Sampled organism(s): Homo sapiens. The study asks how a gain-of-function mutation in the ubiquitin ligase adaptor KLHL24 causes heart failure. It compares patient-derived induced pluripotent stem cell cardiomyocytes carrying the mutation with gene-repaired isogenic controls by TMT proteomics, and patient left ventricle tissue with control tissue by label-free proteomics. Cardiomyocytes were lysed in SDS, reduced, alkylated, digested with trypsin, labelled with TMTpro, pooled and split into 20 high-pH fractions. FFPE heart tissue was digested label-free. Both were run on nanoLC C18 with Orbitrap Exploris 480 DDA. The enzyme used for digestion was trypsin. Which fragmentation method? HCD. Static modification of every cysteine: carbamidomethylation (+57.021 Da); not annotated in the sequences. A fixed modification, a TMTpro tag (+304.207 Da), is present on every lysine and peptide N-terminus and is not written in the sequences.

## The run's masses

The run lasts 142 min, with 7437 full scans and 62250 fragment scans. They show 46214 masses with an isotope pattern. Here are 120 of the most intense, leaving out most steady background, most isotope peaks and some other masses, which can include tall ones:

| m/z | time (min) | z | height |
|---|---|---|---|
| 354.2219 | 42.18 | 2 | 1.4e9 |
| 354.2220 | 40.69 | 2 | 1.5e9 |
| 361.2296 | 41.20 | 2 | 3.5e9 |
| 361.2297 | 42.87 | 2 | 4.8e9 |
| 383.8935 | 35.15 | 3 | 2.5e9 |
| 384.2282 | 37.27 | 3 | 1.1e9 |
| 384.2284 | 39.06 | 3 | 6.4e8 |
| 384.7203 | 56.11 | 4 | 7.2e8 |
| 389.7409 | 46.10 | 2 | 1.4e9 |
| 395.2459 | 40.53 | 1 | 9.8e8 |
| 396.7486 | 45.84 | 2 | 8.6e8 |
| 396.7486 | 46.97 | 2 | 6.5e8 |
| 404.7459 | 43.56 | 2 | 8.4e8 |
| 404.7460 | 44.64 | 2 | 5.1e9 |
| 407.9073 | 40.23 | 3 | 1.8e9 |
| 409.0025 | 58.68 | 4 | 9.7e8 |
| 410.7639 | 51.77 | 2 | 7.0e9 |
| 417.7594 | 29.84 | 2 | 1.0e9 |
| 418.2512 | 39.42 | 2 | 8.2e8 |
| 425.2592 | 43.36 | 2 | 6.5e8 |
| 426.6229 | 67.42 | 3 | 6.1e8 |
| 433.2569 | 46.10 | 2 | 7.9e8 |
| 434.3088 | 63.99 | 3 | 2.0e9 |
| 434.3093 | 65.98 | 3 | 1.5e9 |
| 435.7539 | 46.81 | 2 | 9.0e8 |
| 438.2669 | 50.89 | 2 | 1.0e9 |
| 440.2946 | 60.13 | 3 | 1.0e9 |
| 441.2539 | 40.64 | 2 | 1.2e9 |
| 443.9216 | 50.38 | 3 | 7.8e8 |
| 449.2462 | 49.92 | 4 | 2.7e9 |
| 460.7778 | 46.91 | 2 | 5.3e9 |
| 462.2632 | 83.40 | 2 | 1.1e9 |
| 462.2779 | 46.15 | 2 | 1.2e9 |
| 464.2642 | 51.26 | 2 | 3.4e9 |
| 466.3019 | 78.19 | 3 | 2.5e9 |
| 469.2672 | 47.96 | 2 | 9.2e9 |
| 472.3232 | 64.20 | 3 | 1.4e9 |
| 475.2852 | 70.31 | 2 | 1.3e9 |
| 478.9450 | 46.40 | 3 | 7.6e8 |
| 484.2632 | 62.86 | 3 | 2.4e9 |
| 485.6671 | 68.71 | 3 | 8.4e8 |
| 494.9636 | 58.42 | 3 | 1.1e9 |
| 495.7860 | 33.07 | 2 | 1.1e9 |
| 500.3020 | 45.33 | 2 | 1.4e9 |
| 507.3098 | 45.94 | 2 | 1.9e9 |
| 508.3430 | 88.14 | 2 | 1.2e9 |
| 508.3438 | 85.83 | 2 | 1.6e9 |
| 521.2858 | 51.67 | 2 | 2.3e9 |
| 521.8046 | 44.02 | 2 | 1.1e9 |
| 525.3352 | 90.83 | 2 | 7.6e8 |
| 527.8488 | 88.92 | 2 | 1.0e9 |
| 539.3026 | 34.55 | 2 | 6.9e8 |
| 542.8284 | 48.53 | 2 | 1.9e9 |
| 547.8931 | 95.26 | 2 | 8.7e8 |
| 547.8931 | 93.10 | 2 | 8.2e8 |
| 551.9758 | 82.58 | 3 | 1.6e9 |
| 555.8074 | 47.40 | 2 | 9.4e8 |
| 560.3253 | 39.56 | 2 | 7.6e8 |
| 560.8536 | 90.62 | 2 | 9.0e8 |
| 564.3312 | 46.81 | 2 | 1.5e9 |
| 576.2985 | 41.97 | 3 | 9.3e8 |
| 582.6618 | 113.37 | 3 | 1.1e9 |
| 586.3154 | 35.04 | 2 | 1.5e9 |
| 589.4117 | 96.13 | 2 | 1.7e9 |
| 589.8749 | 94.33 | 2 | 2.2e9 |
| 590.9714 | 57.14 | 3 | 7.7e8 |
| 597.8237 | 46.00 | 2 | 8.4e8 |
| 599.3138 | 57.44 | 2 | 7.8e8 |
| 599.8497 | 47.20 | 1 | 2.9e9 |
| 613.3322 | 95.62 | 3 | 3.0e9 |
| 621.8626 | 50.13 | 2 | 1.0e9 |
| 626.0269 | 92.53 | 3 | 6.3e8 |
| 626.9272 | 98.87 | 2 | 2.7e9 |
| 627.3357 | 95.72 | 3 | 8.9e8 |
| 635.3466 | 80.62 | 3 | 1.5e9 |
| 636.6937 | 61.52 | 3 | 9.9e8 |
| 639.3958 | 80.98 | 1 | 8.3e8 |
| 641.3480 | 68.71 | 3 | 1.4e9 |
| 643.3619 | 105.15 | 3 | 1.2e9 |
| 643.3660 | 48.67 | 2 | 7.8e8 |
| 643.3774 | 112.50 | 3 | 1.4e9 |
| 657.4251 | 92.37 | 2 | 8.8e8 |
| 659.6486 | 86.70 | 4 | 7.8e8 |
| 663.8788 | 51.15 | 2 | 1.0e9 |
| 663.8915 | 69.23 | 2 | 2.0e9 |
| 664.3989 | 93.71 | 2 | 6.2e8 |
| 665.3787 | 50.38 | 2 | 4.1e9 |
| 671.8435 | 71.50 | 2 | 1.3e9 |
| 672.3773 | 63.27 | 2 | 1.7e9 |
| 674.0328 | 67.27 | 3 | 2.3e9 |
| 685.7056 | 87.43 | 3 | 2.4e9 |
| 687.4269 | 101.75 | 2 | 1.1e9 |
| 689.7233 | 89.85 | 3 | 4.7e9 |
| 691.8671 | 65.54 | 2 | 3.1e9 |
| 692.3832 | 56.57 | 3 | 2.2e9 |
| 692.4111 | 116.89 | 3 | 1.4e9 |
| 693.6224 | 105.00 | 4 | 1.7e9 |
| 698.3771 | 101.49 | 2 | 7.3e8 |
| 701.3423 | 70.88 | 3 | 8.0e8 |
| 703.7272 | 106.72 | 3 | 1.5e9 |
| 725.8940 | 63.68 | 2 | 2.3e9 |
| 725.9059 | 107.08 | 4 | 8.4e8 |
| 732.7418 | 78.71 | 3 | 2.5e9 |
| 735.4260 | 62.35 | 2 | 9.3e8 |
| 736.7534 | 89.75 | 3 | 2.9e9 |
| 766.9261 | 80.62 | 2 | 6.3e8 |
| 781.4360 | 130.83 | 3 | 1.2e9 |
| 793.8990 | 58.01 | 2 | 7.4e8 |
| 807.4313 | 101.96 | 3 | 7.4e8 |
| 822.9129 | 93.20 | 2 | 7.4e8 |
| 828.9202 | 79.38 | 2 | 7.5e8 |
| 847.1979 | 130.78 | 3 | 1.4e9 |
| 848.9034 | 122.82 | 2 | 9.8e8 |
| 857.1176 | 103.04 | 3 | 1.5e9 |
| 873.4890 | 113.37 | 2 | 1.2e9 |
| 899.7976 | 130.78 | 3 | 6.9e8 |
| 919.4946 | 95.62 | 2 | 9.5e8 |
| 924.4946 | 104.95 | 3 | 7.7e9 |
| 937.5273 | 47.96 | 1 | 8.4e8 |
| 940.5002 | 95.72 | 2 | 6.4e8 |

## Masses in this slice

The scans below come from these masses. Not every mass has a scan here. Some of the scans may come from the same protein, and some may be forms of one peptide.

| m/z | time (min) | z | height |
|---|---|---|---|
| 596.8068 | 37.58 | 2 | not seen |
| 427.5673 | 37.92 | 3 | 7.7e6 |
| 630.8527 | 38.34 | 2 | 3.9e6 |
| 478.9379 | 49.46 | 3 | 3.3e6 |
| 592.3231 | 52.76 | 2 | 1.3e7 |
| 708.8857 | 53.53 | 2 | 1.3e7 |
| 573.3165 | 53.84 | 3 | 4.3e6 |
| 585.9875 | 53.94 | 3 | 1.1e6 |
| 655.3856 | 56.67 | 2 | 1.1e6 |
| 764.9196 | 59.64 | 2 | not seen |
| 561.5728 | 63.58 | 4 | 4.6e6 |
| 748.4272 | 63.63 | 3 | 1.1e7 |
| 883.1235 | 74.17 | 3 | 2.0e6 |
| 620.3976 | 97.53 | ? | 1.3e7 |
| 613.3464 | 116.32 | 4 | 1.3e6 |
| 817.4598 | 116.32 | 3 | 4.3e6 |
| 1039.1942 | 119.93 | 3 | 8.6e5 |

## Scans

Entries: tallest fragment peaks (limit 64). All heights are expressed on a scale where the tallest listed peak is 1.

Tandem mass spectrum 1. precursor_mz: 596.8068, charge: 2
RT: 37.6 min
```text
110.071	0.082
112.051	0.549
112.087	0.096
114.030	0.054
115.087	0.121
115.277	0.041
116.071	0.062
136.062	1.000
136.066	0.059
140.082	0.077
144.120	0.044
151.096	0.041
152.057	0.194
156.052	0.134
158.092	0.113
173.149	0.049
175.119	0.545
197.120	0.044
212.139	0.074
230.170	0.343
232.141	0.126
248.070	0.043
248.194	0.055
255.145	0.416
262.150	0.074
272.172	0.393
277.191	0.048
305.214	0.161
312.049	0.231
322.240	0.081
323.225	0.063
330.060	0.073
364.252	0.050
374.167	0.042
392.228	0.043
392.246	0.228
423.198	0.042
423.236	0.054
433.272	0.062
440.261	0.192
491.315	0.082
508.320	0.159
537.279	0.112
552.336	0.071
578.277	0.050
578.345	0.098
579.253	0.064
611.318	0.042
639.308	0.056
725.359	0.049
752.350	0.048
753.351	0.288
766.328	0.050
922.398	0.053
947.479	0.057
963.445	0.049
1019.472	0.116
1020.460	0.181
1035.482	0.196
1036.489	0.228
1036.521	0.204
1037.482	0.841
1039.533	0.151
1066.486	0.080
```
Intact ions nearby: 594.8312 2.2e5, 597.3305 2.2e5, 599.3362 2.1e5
Best match: SCSNPAPR
Estimated probability: 70%
Alternative assignments: another sequence or form, 30%
Source protein: Semaphorin-5B (SEMA5B, Q9P283), if the peptide is right
Peak identities: [(112.087, "imm. R-NH3"), (158.092, "y1-NH3"), (175.119, "y1"), (255.145, "y2-NH3"), (272.172, "y2"), (305.214, "whole tag"), (364.252, "a1"), (392.246, "b1"), (423.236, "y4-NH3"), (440.261, "y4"), (537.279, "y5-NH3"), (611.318, "a3"), (639.308, "b3"), (725.359, "a4"), (753.351, "b4")]

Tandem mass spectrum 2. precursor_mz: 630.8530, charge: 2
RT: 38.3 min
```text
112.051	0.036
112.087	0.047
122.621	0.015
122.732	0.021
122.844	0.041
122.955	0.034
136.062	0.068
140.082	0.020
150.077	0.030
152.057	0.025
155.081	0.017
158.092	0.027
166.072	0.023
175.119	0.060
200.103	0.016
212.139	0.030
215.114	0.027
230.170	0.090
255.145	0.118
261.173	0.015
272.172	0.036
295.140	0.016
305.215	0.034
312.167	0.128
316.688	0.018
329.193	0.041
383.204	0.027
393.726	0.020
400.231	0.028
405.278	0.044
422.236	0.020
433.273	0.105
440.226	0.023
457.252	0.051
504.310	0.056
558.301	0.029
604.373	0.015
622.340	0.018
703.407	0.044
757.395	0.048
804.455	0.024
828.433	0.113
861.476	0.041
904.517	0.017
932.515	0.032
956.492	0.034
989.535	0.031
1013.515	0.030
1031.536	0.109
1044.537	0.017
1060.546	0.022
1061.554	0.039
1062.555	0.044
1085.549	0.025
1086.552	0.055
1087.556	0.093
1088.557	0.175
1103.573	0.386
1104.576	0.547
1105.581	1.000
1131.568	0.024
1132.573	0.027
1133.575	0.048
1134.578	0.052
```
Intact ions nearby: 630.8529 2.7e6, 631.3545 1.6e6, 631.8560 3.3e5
Best match: QAQATGAGPR
Estimated probability: 99%
Source protein: Striated muscle preferentially expressed protein kinase (SPEG, Q15772)
Peak identities: [(112.087, "imm. R-NH3"), (158.092, "y1-NH3"), (175.119, "y1"), (255.145, "y2-NH3"), (272.172, "y2"), (305.215, "whole tag"), (312.167, "y3-NH3"), (329.193, "y3"), (383.204, "y4-NH3"), (400.231, "y4"), (405.278, "a1"), (433.273, "b1"), (440.226, "y5-NH3"), (457.252, "y5"), (504.310, "b2"), (558.301, "y6"), (604.373, "a3"), (622.340, "precursor-NH3²⁺"), (703.407, "b4"), (757.395, "y8"), (804.455, "b5"), (828.433, "y9"), (861.476, "b6"), (904.517, "a7"), (932.515, "b7"), (989.535, "b8")]

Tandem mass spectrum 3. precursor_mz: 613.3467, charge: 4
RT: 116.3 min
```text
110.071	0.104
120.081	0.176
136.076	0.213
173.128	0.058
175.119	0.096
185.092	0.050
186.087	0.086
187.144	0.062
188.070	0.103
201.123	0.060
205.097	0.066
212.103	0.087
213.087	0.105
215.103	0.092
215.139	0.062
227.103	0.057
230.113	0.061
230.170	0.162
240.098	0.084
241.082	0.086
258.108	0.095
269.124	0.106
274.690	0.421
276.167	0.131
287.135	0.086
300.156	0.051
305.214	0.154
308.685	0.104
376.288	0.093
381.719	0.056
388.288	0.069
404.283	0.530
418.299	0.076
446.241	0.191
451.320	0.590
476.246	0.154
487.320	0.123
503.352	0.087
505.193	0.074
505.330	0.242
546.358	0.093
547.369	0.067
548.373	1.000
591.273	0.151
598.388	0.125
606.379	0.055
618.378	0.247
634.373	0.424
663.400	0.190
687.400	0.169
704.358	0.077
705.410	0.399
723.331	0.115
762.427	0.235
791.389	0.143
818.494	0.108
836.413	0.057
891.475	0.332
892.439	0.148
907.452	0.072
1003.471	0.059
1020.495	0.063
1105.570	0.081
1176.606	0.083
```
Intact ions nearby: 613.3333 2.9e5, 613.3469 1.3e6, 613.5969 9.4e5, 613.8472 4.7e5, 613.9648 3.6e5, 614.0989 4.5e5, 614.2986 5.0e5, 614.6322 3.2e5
Best match: VTEQEVDAIGQTLVDPK
Estimated probability: 99%
Source protein: Deoxyhypusine hydroxylase (DOHH, Q9BU89)
Peak identities: [(185.092, "internal DP-CO"), (186.087, "internal GQ"), (187.144, "internal TL-CO"), (212.103, "internal QT-H2O"), (213.087, "internal DP"), (215.103, "internal VD"), (215.139, "internal TL"), (230.113, "internal QT"), (240.098, "internal EQ-H2O"), (258.108, "internal EQ"), (269.124, "internal GQT-H2O"), (274.690, "y2²⁺"), (287.135, "internal GQT"), (300.156, "internal DAI"), (305.214, "whole tag"), (376.288, "a1"), (404.283, "b1"), (451.320, "y1"), (487.320, "b2-H2O"), (505.330, "b2"), (548.373, "y2"), (606.379, "a3"), (634.373, "b3"), (663.400, "y3"), (762.427, "b4"), (891.475, "b5"), (1105.570, "b7"), (1176.606, "b8")]
Probably mixed in: VVDSLQTSLDAETR (3+, m/z 613.33): y1 175.119, y2 276.167, y4 476.246, b2 503.352, y5 591.273, b3 618.378, y6 704.358, b4 705.410, y7 791.389, b5 818.494, y8 892.439, y9 1020.495

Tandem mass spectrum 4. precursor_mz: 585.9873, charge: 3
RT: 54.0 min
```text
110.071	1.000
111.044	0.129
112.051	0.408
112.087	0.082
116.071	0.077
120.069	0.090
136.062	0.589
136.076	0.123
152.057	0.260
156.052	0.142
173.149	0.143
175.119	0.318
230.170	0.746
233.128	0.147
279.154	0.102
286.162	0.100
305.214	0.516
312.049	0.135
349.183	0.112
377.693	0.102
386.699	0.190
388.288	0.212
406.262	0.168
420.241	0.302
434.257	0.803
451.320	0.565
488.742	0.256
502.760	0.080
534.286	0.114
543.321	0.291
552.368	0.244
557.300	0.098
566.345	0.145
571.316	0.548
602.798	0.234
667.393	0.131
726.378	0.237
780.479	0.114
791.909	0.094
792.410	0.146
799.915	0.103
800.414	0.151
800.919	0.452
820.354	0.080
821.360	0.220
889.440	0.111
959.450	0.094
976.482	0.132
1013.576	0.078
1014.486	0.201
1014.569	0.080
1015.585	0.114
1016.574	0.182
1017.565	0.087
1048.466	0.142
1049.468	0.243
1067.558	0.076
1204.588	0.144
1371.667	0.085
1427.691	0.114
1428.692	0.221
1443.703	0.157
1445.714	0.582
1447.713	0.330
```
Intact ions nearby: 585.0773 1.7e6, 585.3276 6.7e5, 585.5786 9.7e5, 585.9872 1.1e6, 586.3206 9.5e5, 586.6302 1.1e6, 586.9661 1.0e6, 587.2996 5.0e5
Best match: NDRGNDLDTK
Estimated probability: 90%
Source protein: Lipopolysaccharide-responsive and beige-like anchor protein (LRBA, P50851)
Peak identities: [(112.087, "imm. R-NH3"), (305.214, "whole tag"), (451.320, "y1"), (488.742, "b6²⁺"), (534.286, "b2"), (552.368, "y2"), (602.798, "b8²⁺"), (667.393, "y3"), (780.479, "y4"), (959.450, "b6-NH3"), (976.482, "b6"), (1204.588, "b8")]

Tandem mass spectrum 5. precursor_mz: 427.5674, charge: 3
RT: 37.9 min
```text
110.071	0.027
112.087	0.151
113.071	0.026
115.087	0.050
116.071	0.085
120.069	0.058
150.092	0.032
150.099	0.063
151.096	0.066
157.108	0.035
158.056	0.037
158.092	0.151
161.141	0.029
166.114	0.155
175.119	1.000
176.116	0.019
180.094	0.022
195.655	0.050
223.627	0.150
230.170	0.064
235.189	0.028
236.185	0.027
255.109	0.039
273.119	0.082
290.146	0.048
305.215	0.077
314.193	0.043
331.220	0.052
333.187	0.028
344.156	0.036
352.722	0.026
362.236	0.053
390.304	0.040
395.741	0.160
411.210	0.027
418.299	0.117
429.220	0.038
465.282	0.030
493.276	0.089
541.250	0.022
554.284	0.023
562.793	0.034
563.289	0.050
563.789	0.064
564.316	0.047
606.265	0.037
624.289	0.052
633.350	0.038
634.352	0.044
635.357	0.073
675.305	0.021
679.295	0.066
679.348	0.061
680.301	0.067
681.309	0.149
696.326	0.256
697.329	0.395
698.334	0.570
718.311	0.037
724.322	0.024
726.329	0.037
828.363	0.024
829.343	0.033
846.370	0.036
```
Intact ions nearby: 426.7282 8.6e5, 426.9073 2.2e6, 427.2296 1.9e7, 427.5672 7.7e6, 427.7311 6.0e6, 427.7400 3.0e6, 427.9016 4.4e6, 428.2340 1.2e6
Best match: IQSSDDRR
Estimated probability: 90%
Source protein: Striated muscle preferentially expressed protein kinase (SPEG, Q15772)
Peak identities: [(112.087, "imm. R-NH3"), (157.108, "y1-H2O"), (158.092, "y1-NH3"), (166.114, "y2²⁺"), (175.119, "y1"), (223.627, "y3²⁺"), (305.215, "whole tag"), (314.193, "y2-NH3"), (331.220, "y2"), (390.304, "a1"), (418.299, "b1"), (429.220, "y3-NH3"), (718.311, "y6-NH3"), (846.370, "y7-NH3")]

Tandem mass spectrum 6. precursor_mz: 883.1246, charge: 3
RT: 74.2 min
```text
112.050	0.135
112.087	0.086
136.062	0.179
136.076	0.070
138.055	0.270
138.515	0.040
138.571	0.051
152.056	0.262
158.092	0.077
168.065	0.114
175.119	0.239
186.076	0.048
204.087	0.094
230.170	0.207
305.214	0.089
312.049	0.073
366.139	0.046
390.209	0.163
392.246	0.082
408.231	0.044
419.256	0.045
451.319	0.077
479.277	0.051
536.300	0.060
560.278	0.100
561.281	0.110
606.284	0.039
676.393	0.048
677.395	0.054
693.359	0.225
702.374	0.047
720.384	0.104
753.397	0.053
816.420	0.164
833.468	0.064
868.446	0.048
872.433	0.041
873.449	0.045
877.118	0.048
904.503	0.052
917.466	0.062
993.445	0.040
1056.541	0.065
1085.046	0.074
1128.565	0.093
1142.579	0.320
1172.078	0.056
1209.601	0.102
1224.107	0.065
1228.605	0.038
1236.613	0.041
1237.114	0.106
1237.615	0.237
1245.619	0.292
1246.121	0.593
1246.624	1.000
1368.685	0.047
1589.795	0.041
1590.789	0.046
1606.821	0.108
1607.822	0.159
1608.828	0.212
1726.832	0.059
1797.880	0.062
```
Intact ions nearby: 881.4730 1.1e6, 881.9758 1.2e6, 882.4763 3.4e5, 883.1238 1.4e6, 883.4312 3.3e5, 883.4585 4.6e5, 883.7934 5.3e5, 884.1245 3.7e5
Best match: SSGPSLAGTAESRPQTPLSEASGR
Estimated probability: 99%
Source protein: Striated muscle preferentially expressed protein kinase (SPEG, Q15772)
Peak identities: [(112.087, "imm. R-NH3"), (158.092, "y1-NH3"), (175.119, "y1"), (305.214, "whole tag"), (390.209, "y4"), (392.246, "b1"), (479.277, "b2"), (536.300, "b3"), (606.284, "y6"), (693.359, "y13²⁺"), (702.374, "b5-H2O"), (720.384, "b5"), (753.397, "b13²⁺"), (816.420, "y8"), (833.468, "b6"), (872.433, "y17²⁺"), (877.118, "precursor-H2O³⁺"), (904.503, "b7"), (917.466, "y9"), (1056.541, "y21²⁺"), (1085.046, "y22²⁺"), (1128.565, "y23²⁺"), (1142.579, "y11"), (1228.605, "b23-NH3²⁺"), (1368.685, "y13-NH3"), (1726.832, "y17-NH3"), (1797.880, "y18-NH3")]

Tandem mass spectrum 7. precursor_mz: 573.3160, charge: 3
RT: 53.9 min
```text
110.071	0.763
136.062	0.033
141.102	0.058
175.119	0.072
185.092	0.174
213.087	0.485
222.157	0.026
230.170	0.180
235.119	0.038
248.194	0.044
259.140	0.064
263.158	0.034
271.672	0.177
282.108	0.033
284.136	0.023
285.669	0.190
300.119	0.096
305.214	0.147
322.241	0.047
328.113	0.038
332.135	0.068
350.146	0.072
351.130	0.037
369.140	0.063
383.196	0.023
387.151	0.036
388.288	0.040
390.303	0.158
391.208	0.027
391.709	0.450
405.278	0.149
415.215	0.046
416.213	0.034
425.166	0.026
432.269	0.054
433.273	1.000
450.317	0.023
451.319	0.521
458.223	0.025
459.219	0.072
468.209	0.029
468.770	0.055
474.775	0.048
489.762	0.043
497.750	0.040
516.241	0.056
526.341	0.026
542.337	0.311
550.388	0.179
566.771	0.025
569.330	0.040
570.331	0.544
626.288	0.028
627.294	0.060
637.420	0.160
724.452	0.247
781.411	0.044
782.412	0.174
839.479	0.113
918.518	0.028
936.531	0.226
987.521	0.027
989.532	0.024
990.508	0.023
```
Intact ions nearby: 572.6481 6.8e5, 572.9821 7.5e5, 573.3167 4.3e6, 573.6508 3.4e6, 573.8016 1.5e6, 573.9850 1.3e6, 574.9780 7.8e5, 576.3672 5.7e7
Best match: QHPDPDSSVK
Estimated probability: 99%
Source protein: Lipopolysaccharide-responsive and beige-like anchor protein (LRBA, P50851)
Peak identities: [(110.071, "imm. H"), (185.092, "internal PD-CO"), (213.087, "internal PD"), (235.119, "internal HP"), (282.108, "internal PDS-H2O"), (285.669, "b2²⁺"), (300.119, "internal PDS"), (305.214, "whole tag"), (328.113, "internal DPD"), (350.146, "internal HPD"), (383.196, "b4-NH3²⁺"), (387.151, "internal PDSS"), (391.709, "b4²⁺"), (405.278, "a1"), (425.166, "internal PDPD"), (433.273, "b1"), (451.319, "y1"), (468.770, "y6²⁺"), (497.750, "b6²⁺"), (542.337, "a2"), (550.388, "y2"), (570.331, "b2"), (637.420, "y3"), (724.452, "y4"), (782.412, "b4"), (839.479, "y5"), (918.518, "y6-H2O"), (936.531, "y6")]

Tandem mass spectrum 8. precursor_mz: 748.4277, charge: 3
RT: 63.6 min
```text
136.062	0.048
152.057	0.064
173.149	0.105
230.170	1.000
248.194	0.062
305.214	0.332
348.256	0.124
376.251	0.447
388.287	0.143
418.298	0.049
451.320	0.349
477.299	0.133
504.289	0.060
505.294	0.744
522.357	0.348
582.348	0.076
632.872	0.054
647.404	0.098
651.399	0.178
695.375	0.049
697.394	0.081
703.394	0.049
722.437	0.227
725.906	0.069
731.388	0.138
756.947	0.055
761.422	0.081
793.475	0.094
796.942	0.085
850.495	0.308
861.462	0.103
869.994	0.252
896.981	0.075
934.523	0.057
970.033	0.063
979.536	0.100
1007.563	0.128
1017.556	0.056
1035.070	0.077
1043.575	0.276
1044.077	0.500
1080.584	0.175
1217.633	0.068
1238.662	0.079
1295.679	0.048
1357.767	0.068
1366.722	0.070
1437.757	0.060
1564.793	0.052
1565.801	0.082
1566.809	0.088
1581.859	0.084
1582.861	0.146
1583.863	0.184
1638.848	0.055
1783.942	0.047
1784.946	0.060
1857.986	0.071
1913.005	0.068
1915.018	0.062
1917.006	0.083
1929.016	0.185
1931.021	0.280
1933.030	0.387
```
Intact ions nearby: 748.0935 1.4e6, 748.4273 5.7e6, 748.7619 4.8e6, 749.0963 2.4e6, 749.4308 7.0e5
Best match: AEPEKTEGAAEAK
Estimated probability: 99%
Source protein: Brain acid soluble protein 1 (BASP1, P80723)
Peak identities: [(305.214, "whole tag"), (348.256, "a1"), (376.251, "b1"), (451.320, "y1"), (477.299, "a2"), (505.294, "b2"), (522.357, "y2"), (582.348, "b5²⁺"), (632.872, "b6²⁺"), (651.399, "y3"), (697.394, "b7²⁺"), (703.394, "a4"), (722.437, "y4"), (725.906, "b8²⁺"), (731.388, "b4"), (756.947, "y9²⁺"), (761.422, "b9²⁺"), (793.475, "y5"), (796.942, "b10²⁺"), (850.495, "y6"), (861.462, "b11²⁺"), (869.994, "y11²⁺"), (896.981, "b12²⁺"), (934.523, "y12²⁺"), (979.536, "y7"), (1080.584, "y8")]

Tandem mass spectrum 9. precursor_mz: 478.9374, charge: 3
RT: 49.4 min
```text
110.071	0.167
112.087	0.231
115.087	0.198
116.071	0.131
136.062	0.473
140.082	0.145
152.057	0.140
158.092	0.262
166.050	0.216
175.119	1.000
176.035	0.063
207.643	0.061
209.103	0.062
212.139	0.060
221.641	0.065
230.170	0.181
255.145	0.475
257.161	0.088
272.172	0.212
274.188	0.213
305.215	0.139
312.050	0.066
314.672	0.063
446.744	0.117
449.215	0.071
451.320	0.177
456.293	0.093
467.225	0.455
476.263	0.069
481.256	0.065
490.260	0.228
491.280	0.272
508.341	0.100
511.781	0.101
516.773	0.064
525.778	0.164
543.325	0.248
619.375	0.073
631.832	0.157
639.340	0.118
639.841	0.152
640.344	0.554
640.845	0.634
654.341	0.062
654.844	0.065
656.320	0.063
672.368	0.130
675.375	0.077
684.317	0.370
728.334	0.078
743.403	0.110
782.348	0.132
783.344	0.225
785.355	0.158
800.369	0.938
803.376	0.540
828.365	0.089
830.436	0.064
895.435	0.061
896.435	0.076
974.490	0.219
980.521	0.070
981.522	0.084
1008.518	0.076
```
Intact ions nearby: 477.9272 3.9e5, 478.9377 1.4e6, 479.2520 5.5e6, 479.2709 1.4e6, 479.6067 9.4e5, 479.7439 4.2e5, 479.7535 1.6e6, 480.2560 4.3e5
Best match: RGSSAESALPR
Estimated probability: 99%
Source protein: Striated muscle preferentially expressed protein kinase (SPEG, Q15772)
Peak identities: [(112.087, "imm. R-NH3"), (158.092, "y1-NH3"), (175.119, "y1"), (255.145, "y2-NH3"), (272.172, "y2"), (305.215, "whole tag"), (446.744, "b6²⁺"), (456.293, "y4"), (481.256, "b7-H2O²⁺"), (490.260, "b7²⁺"), (516.773, "b8-H2O²⁺"), (525.778, "b8²⁺"), (543.325, "y5"), (672.368, "y6"), (675.375, "b4-NH3"), (743.403, "y7"), (830.436, "y8"), (974.490, "y10")]

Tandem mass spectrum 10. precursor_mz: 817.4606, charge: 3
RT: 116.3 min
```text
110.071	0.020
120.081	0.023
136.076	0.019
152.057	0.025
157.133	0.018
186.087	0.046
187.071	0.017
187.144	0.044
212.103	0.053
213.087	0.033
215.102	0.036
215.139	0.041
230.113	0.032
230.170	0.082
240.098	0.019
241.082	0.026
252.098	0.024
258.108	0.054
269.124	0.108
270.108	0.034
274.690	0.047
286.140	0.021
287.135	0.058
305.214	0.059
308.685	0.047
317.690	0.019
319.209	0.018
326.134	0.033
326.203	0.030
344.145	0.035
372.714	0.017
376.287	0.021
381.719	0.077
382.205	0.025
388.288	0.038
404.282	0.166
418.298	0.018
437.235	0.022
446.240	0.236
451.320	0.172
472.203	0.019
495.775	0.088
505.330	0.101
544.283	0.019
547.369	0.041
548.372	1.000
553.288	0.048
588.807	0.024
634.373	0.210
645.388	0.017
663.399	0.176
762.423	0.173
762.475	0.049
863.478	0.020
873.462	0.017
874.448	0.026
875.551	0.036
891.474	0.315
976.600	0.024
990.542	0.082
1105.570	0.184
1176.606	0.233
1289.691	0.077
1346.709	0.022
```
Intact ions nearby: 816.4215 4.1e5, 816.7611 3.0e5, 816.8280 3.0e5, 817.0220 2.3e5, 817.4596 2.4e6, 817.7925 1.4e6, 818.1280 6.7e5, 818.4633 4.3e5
The same neutral mass as scan 3, in a different charge state and at about the same time. Shared peaks include scan 3's b3, b5, b7, b8, y1, y2, y2²⁺ and y3.
Best match: VTEQEVDAIGQTLVDPK
Estimated probability: 99%
Source protein: Deoxyhypusine hydroxylase (DOHH, Q9BU89)
Peak identities: [(186.087, "internal GQ"), (187.071, "internal DA"), (187.144, "internal TL-CO"), (212.103, "internal QT-H2O"), (213.087, "internal DP"), (215.102, "internal VD"), (215.139, "internal TL"), (230.113, "internal QT"), (240.098, "internal EQ-H2O"), (258.108, "internal EQ"), (269.124, "internal GQT-H2O"), (274.690, "y2²⁺"), (286.140, "internal VDA"), (287.135, "internal GQT"), (305.214, "whole tag"), (326.134, "internal EVD-H2O"), (344.145, "internal EVD"), (376.287, "a1"), (404.282, "b1"), (451.320, "y1"), (472.203, "internal QEVD"), (505.330, "b2"), (548.372, "y2"), (634.373, "b3"), (645.388, "y3-H2O"), (663.399, "y3"), (863.478, "a5"), (873.462, "b5-H2O"), (874.448, "b5-NH3"), (875.551, "y5"), (891.474, "b5"), (976.600, "y6"), (990.542, "b6"), (1105.570, "b7"), (1176.606, "b8"), (1289.691, "b9"), (1346.709, "b10")]

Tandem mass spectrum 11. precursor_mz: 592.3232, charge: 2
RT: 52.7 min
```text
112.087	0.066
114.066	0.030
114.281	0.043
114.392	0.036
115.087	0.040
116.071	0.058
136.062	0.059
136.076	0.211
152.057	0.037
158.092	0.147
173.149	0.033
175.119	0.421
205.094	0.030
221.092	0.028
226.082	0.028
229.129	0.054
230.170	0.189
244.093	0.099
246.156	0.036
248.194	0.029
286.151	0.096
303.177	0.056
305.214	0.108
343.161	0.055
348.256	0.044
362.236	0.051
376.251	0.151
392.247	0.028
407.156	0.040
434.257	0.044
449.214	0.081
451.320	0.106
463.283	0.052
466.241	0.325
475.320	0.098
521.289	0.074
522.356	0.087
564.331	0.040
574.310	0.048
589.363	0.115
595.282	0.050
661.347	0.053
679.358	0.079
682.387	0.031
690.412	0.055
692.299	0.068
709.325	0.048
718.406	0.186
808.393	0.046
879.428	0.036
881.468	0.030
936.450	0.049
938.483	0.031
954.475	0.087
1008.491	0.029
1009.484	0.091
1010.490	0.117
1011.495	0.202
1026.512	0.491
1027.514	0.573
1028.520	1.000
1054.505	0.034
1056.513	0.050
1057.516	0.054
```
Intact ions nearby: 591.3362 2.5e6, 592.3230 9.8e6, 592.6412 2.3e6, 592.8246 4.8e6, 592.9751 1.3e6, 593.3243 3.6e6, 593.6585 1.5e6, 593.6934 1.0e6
Best match: AVNEYGAR
Estimated probability: 99%
Source protein: Striated muscle preferentially expressed protein kinase (SPEG, Q15772)
Peak identities: [(112.087, "imm. R-NH3"), (136.076, "imm. Y"), (158.092, "y1-NH3"), (175.119, "y1"), (229.129, "y2-NH3"), (246.156, "y2"), (286.151, "y3-NH3"), (303.177, "y3"), (305.214, "whole tag"), (343.161, "internal VNE"), (348.256, "a1"), (376.251, "b1"), (407.156, "internal NEY"), (449.214, "y4-NH3"), (466.241, "y4"), (475.320, "b2"), (589.363, "b3"), (595.282, "y5"), (690.412, "a4"), (692.299, "y6-NH3"), (709.325, "y6"), (718.406, "b4"), (808.393, "y7"), (881.468, "b5"), (938.483, "b6")]

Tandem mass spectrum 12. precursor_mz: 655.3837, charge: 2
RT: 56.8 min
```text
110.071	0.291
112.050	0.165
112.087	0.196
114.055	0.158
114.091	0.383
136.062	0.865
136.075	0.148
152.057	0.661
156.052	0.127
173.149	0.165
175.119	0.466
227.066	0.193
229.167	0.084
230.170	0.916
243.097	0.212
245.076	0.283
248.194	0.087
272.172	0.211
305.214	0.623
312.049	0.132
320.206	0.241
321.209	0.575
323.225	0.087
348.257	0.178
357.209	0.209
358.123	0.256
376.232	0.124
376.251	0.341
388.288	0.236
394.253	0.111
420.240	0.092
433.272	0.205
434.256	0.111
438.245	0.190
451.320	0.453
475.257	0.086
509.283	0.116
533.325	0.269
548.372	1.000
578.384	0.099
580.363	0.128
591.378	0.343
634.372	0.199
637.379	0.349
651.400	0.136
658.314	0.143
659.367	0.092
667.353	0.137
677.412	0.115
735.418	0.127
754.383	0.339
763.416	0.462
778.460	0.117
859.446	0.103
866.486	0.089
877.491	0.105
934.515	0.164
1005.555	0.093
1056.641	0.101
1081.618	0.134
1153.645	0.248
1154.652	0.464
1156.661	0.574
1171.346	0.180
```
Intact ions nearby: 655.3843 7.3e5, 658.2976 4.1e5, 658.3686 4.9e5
Best match: AGPEAEK
Estimated probability: 95%
Source protein: Striated muscle preferentially expressed protein kinase (SPEG, Q15772)
Peak identities: [(305.214, "whole tag"), (348.257, "a1"), (376.251, "b1"), (433.272, "b2"), (451.320, "y1"), (580.363, "y2"), (634.372, "y3-NH3"), (651.400, "y3"), (659.367, "b4"), (763.416, "y4-NH3"), (859.446, "b6"), (877.491, "y5"), (934.515, "y6")]

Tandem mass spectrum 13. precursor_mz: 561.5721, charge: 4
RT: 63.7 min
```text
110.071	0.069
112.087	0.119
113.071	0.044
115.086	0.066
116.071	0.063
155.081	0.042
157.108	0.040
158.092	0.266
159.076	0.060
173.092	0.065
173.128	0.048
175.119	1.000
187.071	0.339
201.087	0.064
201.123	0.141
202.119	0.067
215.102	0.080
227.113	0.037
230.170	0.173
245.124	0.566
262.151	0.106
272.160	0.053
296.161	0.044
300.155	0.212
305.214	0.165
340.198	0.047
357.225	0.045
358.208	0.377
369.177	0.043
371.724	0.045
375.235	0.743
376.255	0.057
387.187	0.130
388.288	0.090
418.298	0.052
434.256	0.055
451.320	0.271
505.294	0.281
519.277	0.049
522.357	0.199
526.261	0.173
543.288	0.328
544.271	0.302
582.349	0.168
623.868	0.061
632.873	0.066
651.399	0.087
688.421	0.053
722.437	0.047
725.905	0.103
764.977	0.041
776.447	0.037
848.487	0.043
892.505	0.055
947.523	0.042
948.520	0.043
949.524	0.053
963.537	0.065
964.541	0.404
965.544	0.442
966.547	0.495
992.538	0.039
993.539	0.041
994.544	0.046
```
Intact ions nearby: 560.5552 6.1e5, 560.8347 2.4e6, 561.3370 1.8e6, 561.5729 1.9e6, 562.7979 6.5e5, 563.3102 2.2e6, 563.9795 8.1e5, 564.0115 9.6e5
Same neutral mass as scan 8, at another charge and at about the same time. The peaks in common include scan 8's b2, b5²⁺, b6²⁺, b8²⁺, y1, y2, y3 and y4.
Best match: AEPEKTEGAAEAK
Estimated probability: 90%
Source protein: Brain acid soluble protein 1 (BASP1, P80723)
Peak identities: [(305.214, "whole tag"), (376.255, "b1"), (451.320, "y1"), (505.294, "b2"), (522.357, "y2"), (582.349, "b5²⁺"), (623.868, "b6-H2O²⁺"), (632.873, "b6²⁺"), (651.399, "y3"), (722.437, "y4"), (725.905, "b8²⁺"), (776.447, "y5-NH3")]

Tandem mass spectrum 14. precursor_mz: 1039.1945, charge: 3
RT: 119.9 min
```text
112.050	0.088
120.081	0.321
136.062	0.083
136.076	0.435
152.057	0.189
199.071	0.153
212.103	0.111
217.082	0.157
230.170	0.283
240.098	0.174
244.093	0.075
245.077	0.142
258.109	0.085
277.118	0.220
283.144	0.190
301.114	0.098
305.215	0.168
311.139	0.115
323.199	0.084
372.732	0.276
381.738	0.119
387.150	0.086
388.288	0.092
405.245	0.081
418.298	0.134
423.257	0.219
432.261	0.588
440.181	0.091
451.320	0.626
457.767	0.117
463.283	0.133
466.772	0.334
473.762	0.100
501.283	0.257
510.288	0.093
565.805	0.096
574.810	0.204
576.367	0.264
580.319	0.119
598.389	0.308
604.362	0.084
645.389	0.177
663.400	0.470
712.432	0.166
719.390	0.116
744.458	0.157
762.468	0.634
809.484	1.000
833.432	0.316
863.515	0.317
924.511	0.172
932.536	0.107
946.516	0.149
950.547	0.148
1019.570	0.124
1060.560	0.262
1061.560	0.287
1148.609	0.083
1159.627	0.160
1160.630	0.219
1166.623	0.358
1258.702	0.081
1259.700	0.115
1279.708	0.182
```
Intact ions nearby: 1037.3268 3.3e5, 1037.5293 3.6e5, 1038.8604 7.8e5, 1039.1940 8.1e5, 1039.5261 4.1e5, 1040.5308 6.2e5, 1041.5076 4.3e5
Best match: GTLSVTSSELYFEVDEEDPNFK with an M+1 precursor
Estimated probability: 99%
Source protein: Lipopolysaccharide-responsive and beige-like anchor protein (LRBA, P50851)
Peak identities: [(120.081, "imm. F"), (136.076, "imm. Y"), (199.071, "internal SE-H2O"), (212.103, "internal PN"), (217.082, "internal SE"), (245.077, "internal DE"), (277.118, "internal FE"), (283.144, "internal YF-CO"), (305.215, "whole tag"), (311.139, "internal YF"), (405.245, "y4²⁺"), (440.181, "internal YFE"), (451.320, "y1"), (463.283, "b2"), (576.367, "b3"), (598.389, "y2"), (645.389, "b4-H2O"), (663.400, "b4"), (712.432, "y3"), (744.458, "b5-H2O"), (762.468, "b5"), (809.484, "y4"), (863.515, "b6"), (924.511, "y5"), (932.536, "b7-H2O"), (950.547, "b7"), (1019.570, "b8-H2O"), (1148.609, "b9-H2O"), (1166.623, "b9"), (1279.708, "b10")]

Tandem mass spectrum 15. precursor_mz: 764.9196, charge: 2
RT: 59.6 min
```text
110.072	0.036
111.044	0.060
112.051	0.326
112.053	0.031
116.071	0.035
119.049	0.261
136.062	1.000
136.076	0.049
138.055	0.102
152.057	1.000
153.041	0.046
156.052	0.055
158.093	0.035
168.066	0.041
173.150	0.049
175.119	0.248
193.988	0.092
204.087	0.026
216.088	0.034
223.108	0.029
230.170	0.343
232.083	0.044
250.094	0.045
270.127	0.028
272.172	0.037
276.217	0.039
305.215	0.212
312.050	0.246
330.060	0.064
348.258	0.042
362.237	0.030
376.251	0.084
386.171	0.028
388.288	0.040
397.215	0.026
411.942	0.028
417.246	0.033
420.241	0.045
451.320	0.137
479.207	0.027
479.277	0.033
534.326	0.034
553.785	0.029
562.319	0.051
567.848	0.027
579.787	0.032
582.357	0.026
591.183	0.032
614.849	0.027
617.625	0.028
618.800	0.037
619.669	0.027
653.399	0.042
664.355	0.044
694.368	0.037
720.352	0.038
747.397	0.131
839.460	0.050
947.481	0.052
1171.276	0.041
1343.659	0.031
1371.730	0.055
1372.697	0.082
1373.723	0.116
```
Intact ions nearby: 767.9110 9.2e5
Best match: AGEQGEAMK
Estimated probability: 90%
Source protein: Protein PRRC2B (PRRC2B, Q5JSZ5)
Peak identities: [(305.215, "whole tag"), (348.258, "a1"), (376.251, "b1"), (420.241, "y5²⁺"), (451.320, "y1"), (534.326, "a3"), (562.319, "b3"), (582.357, "y2"), (653.399, "y3"), (747.397, "b5"), (839.460, "y5"), (947.481, "b7")]

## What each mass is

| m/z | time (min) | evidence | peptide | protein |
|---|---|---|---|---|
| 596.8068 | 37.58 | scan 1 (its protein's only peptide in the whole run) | SCSNPAPR (uncertain) | SEMA5B, if the peptide is right (rests on one peptide) |
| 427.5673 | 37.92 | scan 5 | IQSSDDRR | SPEG |
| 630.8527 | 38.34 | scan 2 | QAQATGAGPR | SPEG |
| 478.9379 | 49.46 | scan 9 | RGSSAESALPR | SPEG |
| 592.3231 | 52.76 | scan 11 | AVNEYGAR | SPEG |
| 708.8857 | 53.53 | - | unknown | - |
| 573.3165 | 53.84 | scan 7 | QHPDPDSSVK | LRBA |
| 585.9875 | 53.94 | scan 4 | NDRGNDLDTK | LRBA |
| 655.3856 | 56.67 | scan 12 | AGPEAEK | SPEG |
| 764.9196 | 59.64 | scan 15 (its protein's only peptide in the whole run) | AGEQGEAMK | PRRC2B (rests on one peptide) |
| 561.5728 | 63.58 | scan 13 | AEPEKTEGAAEAK | BASP1 |
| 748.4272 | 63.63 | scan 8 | AEPEKTEGAAEAK | BASP1 |
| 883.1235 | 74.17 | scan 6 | SSGPSLAGTAESRPQTPLSEASGR | SPEG |
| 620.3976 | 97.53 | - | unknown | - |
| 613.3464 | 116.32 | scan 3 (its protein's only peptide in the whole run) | VTEQEVDAIGQTLVDPK | DOHH (rests on one peptide) |
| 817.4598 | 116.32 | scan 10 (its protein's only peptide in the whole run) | VTEQEVDAIGQTLVDPK | DOHH (rests on one peptide) |
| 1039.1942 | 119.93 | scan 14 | GTLSVTSSELYFEVDEEDPNFK with an M+1 precursor | LRBA |

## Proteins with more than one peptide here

- Scans 2, 5, 6, 9, 11 and 12: 6 peptides of Striated muscle preferentially expressed protein kinase (SPEG, Q15772). These scans cover residues 214-223, 360-383, 662-668, 944-951, 1228-1235 and 2012-2022 of its 3267 residues.
- Scans 4, 7 and 14: 3 peptides of Lipopolysaccharide-responsive and beige-like anchor protein (LRBA, P50851). These scans cover residues 803-812, 1656-1665 and 2095-2116 of its 2863 residues.